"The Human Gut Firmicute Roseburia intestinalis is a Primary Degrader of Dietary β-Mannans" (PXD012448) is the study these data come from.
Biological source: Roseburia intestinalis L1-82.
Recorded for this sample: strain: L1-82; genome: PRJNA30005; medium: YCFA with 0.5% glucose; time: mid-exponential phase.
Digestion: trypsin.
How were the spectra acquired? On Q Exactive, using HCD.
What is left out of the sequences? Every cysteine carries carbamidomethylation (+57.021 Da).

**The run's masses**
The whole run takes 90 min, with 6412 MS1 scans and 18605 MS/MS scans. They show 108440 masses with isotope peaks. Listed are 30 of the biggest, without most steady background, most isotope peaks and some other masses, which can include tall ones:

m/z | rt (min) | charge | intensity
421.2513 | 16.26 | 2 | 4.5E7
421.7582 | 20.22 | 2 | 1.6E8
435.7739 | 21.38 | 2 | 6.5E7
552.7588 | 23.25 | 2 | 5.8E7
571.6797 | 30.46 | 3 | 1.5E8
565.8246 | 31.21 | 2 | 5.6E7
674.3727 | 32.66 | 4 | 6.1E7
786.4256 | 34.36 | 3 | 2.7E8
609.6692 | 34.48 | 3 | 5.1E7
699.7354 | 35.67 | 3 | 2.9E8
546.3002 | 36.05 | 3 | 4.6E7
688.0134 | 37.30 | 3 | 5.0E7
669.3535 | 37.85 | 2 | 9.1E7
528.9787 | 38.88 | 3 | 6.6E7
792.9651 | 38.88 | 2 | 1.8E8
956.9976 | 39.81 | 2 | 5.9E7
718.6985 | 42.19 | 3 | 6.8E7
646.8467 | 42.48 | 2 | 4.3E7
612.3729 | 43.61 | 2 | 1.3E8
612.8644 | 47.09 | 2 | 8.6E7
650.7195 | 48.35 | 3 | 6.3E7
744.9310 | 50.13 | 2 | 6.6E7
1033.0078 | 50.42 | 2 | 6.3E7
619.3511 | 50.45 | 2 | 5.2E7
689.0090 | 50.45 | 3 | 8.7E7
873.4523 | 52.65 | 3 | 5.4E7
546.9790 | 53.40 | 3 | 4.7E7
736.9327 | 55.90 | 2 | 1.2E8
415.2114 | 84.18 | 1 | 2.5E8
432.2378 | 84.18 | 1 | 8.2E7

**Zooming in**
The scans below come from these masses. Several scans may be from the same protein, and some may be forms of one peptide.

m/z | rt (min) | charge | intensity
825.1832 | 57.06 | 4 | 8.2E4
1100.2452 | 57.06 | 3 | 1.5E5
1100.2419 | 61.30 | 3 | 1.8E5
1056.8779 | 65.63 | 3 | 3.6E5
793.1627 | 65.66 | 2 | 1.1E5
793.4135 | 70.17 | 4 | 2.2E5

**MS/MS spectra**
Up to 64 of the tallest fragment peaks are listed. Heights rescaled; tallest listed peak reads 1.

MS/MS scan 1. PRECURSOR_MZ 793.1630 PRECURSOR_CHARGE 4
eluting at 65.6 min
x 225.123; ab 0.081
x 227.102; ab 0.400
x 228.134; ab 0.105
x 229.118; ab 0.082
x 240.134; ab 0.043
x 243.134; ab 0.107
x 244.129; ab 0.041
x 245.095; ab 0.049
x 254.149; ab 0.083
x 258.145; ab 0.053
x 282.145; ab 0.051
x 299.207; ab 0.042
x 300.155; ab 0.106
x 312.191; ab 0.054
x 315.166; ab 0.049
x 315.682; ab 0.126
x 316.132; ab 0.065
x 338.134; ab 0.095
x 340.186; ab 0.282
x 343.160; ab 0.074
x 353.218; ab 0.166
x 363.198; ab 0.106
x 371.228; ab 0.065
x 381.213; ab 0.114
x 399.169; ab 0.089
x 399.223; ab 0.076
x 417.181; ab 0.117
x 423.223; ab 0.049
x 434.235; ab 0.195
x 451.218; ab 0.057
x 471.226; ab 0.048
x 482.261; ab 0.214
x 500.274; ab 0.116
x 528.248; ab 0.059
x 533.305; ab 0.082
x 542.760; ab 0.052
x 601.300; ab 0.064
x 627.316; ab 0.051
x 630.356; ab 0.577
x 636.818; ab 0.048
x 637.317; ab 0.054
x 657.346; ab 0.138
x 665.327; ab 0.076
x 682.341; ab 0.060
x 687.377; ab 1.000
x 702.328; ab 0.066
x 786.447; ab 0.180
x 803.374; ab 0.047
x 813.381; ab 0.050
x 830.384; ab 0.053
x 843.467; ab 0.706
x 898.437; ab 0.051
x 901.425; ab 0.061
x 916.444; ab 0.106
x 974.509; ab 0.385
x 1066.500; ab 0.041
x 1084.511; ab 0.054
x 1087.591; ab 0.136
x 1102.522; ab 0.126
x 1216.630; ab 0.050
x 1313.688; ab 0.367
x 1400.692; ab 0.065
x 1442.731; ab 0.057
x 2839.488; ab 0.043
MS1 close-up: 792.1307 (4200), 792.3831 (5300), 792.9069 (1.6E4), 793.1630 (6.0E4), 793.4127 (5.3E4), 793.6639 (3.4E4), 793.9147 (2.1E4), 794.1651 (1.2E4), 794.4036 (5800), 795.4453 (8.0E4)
Best hit: ELGVTPM[Oxidation]ATWVAGALGGVEPEIMGVGPVASTR selected as M+1
How sure: 0.99
Other contenders: nothing close
From: Acetyl-CoA acetyltransferase (ROSINTL182_05039, C7G582)
Peak assignments: y7 (687.377); y9 (843.467); y6 (630.356); internal EP (227.102); y10 (974.509); y13 (1313.688); internal PEI (340.186); b5-H2O (482.261); y4 (434.235); y8 (786.447); internal VGPV (353.218); y13++ (657.346); y11 (1087.591); b10 (1102.522); y6++ (315.682); internal TPM[Oxidation]A (417.181); b5 (500.274); b4-H2O (381.213); b2 (243.134); y3 (363.198); b3 (300.155); b9 (916.444); internal VAG (228.134); internal VGP (254.149); internal VE (229.118); y5 (533.305); b2-H2O (225.123); b4 (399.223); internal GGVE (343.160); internal PM[Oxidation]ATWV (702.328); b14 (1400.692); internal PM[Oxidation]A (316.132); a4 (371.228); internal PEIMG (528.248); y14 (1442.731); b10-H2O (1084.511); internal GVT (258.145); internal PEIMGV (627.316); b3-H2O (282.145); b9-H2O (898.437); y12 (1216.630); internal PM[Oxidation] (245.095); internal PEIM (471.226); internal GVT-H2O (240.134)

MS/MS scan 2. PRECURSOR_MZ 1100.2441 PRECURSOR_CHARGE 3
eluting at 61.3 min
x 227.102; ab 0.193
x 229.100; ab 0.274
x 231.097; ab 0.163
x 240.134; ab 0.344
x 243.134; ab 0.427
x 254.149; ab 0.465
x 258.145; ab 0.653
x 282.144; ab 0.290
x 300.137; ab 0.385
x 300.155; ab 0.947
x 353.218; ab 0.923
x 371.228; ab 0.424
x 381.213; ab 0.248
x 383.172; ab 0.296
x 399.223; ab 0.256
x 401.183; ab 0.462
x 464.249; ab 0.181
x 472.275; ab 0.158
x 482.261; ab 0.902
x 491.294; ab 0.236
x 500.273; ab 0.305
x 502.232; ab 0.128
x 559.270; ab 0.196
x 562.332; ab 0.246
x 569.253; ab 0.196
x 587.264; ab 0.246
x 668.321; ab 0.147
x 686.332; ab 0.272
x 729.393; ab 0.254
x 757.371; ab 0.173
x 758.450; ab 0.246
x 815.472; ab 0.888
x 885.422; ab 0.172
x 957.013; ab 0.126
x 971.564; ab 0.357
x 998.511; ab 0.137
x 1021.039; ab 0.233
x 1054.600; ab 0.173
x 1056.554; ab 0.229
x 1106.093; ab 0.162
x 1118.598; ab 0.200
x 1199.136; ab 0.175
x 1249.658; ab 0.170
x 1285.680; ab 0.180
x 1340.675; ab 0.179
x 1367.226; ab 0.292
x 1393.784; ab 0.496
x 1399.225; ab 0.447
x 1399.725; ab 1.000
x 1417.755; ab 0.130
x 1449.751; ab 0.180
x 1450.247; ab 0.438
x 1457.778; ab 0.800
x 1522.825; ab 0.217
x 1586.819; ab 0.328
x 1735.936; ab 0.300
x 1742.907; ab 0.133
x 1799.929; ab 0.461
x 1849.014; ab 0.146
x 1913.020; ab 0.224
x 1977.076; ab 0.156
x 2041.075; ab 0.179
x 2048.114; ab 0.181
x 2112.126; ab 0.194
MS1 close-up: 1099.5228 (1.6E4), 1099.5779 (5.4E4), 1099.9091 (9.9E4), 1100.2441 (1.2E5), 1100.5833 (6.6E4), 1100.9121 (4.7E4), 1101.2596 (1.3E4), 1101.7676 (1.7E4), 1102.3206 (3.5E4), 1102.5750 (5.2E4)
Best hit: ELGVTPMATWVAGALGGVEPEIM[Oxidation]GVGPVASTRK selected as M+2
How sure: 0.99
Other contenders: nothing close
From: Acetyl-CoA acetyltransferase (ROSINTL182_05039, C7G582)
Peak assignments: y28++ 13C (1399.725); b3 (300.155); internal VGPV (353.218); b5-H2O (482.261); y8 (815.472); y14 (1457.778); internal GVT (258.145); y14-CH4SO (1393.784); internal VGP (254.149); internal TPMA (401.183); y18 (1799.929); y28++ (1399.225); y29++ 13C (1450.247); b2 (243.134); a4 (371.228); internal PMA (300.137); y10 (971.564); internal GVT-H2O (240.134); y15 (1586.819); b5 (500.273); y18-CH4SO (1735.936); y28-CH4SO++ (1367.226); b3-H2O (282.144); internal PM (229.100); internal PMATWV (686.332); b4 (399.223); y14++ (729.393); b4-H2O (381.213); y5 (562.332); y7 (758.450); internal PMATW (587.264); y4 (491.294); y21++ (1021.039); y22++ (1056.554); y19 (1913.020); y15-CH4SO (1522.825); y11 (1118.598); y22 (2112.126); internal EP (227.102); y22-CH4SO (2048.114); y29++ (1449.751); y21 (2041.075); y24++ (1199.136); y11-CH4SO (1054.600); y25++ (1249.658); y23++ (1106.093); a5 (472.275); y21-CH4SO (1977.076); y19-CH4SO (1849.014); y17 (1742.907); y29-CH4SO++ (1417.755); y19++ (957.013)

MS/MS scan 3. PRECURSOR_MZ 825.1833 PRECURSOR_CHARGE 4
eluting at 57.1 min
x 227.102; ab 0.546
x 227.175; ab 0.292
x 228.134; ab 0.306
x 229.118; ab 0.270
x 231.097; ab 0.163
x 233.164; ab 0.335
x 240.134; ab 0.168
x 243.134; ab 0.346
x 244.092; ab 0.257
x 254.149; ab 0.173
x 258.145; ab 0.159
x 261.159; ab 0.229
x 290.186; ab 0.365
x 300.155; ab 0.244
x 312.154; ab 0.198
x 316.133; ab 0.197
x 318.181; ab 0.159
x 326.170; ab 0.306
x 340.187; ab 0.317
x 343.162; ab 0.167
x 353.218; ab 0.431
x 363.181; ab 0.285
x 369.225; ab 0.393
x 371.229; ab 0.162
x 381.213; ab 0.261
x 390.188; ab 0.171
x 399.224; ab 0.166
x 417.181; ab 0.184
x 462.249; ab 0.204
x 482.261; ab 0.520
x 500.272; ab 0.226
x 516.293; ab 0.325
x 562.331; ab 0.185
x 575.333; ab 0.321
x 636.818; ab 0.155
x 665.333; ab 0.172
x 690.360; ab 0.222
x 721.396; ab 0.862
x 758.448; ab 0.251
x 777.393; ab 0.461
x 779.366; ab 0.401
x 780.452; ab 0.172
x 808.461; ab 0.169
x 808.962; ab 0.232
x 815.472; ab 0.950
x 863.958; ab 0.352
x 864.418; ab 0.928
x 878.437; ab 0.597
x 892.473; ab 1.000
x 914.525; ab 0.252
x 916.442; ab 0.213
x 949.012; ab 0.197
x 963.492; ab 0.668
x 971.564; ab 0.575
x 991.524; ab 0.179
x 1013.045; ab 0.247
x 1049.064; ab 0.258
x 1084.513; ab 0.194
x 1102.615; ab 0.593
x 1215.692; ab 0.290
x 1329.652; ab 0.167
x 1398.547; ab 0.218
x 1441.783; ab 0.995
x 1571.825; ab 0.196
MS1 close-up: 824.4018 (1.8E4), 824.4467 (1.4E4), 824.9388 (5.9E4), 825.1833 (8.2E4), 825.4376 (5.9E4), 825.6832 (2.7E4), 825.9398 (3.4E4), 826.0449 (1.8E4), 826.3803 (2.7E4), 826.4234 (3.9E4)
Best hit: ELGVTPM[Oxidation]ATWVAGALGGVEPEIMGVGPVASTRK selected as M+1
How sure: 0.95
Other contenders: nothing close
From: Acetyl-CoA acetyltransferase (ROSINTL182_05039, C7G582)
Peak assignments: y18++ (892.473); y14 (1441.783); y8 (815.472); y14++ (721.396); y11 (1102.615); y10 (971.564); internal EP (227.102); b5-H2O (482.261); internal VGPV (353.218); y17++ (863.958); b2 (243.134); internal PEI (340.187); internal VAG (228.134); internal VEP (326.170); y12 (1215.692); internal VE (229.118); b4-H2O (381.213); y7 (758.448); y21++ (1013.045); b3 (300.155); b5 (500.272); b9 (916.442); internal PM[Oxidation]A (316.133); y19++ (949.012); b10-H2O (1084.513); y5 (562.331); internal TPM[Oxidation]A (417.181); internal VGP (254.149); internal GVT-H2O (240.134); internal GGVE (343.162); b13 (1329.652); b4 (399.224); a4 (371.229); internal GVT (258.145)

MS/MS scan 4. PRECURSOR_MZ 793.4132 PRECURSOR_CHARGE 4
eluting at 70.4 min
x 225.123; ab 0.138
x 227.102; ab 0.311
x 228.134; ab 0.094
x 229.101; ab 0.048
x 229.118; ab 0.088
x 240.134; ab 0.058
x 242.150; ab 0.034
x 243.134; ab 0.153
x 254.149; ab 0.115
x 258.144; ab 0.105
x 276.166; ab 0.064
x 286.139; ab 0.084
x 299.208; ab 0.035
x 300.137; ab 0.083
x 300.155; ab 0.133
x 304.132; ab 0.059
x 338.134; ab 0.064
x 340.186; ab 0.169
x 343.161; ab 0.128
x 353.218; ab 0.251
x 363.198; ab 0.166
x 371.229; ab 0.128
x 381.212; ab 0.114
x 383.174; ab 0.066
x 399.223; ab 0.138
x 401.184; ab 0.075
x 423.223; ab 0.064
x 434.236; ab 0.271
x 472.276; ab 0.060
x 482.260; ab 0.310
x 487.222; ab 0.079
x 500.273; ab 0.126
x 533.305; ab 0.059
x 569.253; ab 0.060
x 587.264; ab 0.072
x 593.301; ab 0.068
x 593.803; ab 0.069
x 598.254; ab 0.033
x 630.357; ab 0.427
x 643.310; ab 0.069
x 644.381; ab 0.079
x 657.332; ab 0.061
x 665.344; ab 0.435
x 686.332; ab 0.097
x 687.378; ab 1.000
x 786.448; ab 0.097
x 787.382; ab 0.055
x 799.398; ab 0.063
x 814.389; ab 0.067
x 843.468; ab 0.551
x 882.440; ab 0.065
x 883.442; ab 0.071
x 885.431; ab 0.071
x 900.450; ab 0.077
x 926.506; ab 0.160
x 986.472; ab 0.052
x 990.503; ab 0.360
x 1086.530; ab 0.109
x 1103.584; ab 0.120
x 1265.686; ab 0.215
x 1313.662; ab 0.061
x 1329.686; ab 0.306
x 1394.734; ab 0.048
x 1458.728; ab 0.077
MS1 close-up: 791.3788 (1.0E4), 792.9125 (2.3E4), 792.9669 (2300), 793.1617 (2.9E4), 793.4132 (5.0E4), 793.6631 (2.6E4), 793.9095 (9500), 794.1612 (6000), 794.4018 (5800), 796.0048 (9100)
Best hit: ELGVTPMATWVAGALGGVEPEIM[Oxidation]GVGPVASTR selected as M+2
How sure: 0.99
Other contenders: nothing close
From: Acetyl-CoA acetyltransferase (ROSINTL182_05039, C7G582)
Peak assignments: y7 (687.378); y9 (843.468); y13++ (665.344); y6 (630.357); y10 (990.503); internal EP (227.102); b5-H2O (482.260); y13 (1329.686); y4 (434.236); internal VGPV (353.218); y13-CH4SO (1265.686); internal PEI (340.186); y3 (363.198); y10-CH4SO (926.506); b2 (243.134); b4 (399.223); b2-H2O (225.123); b3 (300.155); internal GGVE (343.161); a4 (371.229); b5 (500.273); y11 (1103.584); internal VGP (254.149); b4-H2O (381.212); b10 (1086.530); internal GVT (258.144); y8 (786.448); internal PMATWV (686.332); internal VAG (228.134); internal VE (229.118); internal GVE (286.139); internal PMA (300.137); internal PEIM[Oxidation] (487.222); b9 (900.450); y14 (1458.728); internal TPMA (401.184); internal PMATW (587.264); b9-H2O 13C (883.442); internal PEIM[Oxidation]GV (643.310); b9-H2O (882.440); y2 (276.166); b8 (799.398); b13 (1313.662); a5 (472.276); internal MAT (304.132); y5 (533.305); internal GVT-H2O (240.134); internal PM (229.101); y14-CH4SO (1394.734); internal GAL (242.150)

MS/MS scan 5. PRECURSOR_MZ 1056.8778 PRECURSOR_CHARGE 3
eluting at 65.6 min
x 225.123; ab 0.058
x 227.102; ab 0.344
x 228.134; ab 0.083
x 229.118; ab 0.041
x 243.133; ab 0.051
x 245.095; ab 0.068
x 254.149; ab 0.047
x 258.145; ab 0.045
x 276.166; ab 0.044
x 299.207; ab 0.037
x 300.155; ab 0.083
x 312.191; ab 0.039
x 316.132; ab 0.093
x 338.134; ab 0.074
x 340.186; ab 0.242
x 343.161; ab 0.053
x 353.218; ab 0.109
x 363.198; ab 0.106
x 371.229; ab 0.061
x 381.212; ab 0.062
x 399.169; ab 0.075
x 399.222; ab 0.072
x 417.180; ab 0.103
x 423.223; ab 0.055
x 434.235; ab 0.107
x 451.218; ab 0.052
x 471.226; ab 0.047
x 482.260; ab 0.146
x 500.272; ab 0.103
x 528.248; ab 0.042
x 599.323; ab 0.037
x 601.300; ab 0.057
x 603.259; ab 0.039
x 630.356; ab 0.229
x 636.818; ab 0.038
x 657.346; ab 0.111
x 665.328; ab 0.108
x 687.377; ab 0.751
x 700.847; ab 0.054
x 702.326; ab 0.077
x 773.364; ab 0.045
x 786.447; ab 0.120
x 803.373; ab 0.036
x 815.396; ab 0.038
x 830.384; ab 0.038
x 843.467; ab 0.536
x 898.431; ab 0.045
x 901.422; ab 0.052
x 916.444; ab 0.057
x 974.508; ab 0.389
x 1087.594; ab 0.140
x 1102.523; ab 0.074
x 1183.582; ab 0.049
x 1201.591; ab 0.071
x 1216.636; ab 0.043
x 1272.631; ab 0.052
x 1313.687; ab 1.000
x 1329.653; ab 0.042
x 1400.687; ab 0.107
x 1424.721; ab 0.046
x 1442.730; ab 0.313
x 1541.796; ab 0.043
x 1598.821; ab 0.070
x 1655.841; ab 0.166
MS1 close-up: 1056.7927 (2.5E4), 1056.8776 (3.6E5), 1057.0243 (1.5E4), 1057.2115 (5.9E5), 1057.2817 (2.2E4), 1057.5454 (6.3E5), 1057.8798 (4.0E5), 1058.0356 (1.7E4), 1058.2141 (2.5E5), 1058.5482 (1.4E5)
Best hit: ELGVTPM[Oxidation]ATWVAGALGGVEPEIMGVGPVASTR
How sure: 0.99
Other contenders: nothing close
From: Acetyl-CoA acetyltransferase (ROSINTL182_05039, C7G582)
Peak assignments: y13 (1313.687); y7 (687.377); y9 (843.467); y10 (974.508); internal EP (227.102); y14 (1442.730); internal PEI (340.186); y6 (630.356); y17 (1655.841); b5-H2O (482.260); y11 (1087.594); y8 (786.447); y13++ (657.346); internal VGPV (353.218); b14 (1400.687); y4 (434.235); y3 (363.198); b5 (500.272); internal TPM[Oxidation]A (417.180); internal PM[Oxidation]A (316.132); internal VAG (228.134); b3 (300.155); internal PM[Oxidation]ATWV (702.326); b10 (1102.523); b4 (399.222); b11 (1201.591); y16 (1598.821); internal PM[Oxidation] (245.095); b4-H2O (381.212); a4 (371.229); b2-H2O (225.123); b9 (916.444); internal GGVE (343.161); b12 (1272.631); b2 (243.133); b11-H2O (1183.582); internal PEIM (471.226); internal VGP (254.149); y14-H2O (1424.721); internal GVT (258.145); b9-H2O (898.431); y2 (276.166); y15 (1541.796); y12 (1216.636); internal PEIMG (528.248); b13 (1329.653); internal VE (229.118); internal PM[Oxidation]ATW (603.259); b8 (815.396)

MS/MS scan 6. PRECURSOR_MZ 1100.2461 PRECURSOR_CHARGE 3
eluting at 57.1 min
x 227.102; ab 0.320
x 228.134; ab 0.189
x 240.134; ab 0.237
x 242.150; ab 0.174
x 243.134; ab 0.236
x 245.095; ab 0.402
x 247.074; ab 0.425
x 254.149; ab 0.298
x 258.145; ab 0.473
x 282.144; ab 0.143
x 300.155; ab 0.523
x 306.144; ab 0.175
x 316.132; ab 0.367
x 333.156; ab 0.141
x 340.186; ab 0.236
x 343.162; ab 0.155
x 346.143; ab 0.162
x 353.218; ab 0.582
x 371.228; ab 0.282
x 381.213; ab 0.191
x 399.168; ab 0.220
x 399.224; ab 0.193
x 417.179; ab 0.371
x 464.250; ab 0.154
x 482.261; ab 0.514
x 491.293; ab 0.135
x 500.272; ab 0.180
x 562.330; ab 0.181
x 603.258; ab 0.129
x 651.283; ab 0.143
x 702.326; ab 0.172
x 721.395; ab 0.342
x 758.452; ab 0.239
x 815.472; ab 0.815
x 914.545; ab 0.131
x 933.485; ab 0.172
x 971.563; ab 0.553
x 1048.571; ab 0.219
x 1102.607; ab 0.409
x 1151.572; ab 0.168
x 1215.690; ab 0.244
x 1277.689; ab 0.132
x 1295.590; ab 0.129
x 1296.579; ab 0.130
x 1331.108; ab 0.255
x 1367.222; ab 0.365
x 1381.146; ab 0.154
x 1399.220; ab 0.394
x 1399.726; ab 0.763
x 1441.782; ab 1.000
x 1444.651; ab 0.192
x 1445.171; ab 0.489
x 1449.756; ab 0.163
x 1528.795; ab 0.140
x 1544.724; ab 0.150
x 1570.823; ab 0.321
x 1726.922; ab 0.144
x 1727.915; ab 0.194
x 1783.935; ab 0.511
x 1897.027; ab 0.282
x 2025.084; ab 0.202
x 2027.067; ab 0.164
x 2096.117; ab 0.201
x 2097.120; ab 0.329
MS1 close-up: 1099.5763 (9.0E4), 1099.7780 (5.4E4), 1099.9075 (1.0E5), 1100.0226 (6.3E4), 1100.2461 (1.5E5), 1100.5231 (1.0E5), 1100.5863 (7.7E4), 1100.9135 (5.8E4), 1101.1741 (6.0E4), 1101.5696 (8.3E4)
Best hit: ELGVTPM[Oxidation]ATWVAGALGGVEPEIMGVGPVASTRK selected as M+2
How sure: 0.90
Other contenders: ELGVTPMATW[Oxidation]VAGALGGVEPEIMGVGPVASTRK selected as M+2 (0.10)
From: Acetyl-CoA acetyltransferase (ROSINTL182_05039, C7G582)
Peak assignments, taking the likeliest candidate: y14 (1441.782); y8 (815.472); y28++ 13C (1399.726); internal VGPV (353.218); y10 (971.563); b3 (300.155); b5-H2O (482.261); y18 (1783.935); internal GVT (258.145); y11 (1102.607); internal PM[Oxidation] (245.095); y28++ (1399.220); internal TPM[Oxidation]A (417.179); internal PM[Oxidation]A (316.132); y28-CH4SO++ (1367.222); y14++ (721.395); y22 13C (2097.120); internal EP (227.102); internal VGP (254.149); a4 (371.228); y19 (1897.027); y12 (1215.690); y7 (758.452); internal GVT-H2O (240.134); b2 (243.134); internal PEI (340.186); y22++ (1048.571); y21 (2025.084); y22 (2096.117); y17 13C (1727.915); b4 (399.224); b4-H2O (381.213); internal VAG (228.134); y5 (562.330); b5 (500.272); internal GAL (242.150); internal PM[Oxidation]ATWV (702.326); y29++ (1449.756); internal TPM[Oxidation] (346.143); internal GGVE (343.162); y17 (1726.922); b3-H2O (282.144); y4 (491.293); y9 (914.545); internal PM[Oxidation]ATW (603.258)

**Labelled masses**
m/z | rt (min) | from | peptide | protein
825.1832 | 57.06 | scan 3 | ELGVTPM[Oxidation]ATWVAGALGGVEPEIMGVGPVASTRK selected as M+1 | Acetyl-CoA acetyltransferase (C7G582)
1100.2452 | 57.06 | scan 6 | ELGVTPM[Oxidation]ATWVAGALGGVEPEIMGVGPVASTRK selected as M+2 (site uncertain) | Acetyl-CoA acetyltransferase (C7G582)
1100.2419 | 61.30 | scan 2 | ELGVTPMATWVAGALGGVEPEIM[Oxidation]GVGPVASTRK selected as M+2 | Acetyl-CoA acetyltransferase (C7G582)
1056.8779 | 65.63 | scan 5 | ELGVTPM[Oxidation]ATWVAGALGGVEPEIMGVGPVASTR | Acetyl-CoA acetyltransferase (C7G582)
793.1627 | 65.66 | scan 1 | ELGVTPM[Oxidation]ATWVAGALGGVEPEIMGVGPVASTR selected as M+1 | Acetyl-CoA acetyltransferase (C7G582)
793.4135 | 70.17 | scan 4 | ELGVTPMATWVAGALGGVEPEIM[Oxidation]GVGPVASTR selected as M+2 | Acetyl-CoA acetyltransferase (C7G582)

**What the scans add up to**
- Scans 1, 2, 3, 4, 5 and 6: 2 peptides of Acetyl-CoA acetyltransferase (ROSINTL182_05039, C7G582). These scans cover residues 274-306 of its 399 residues.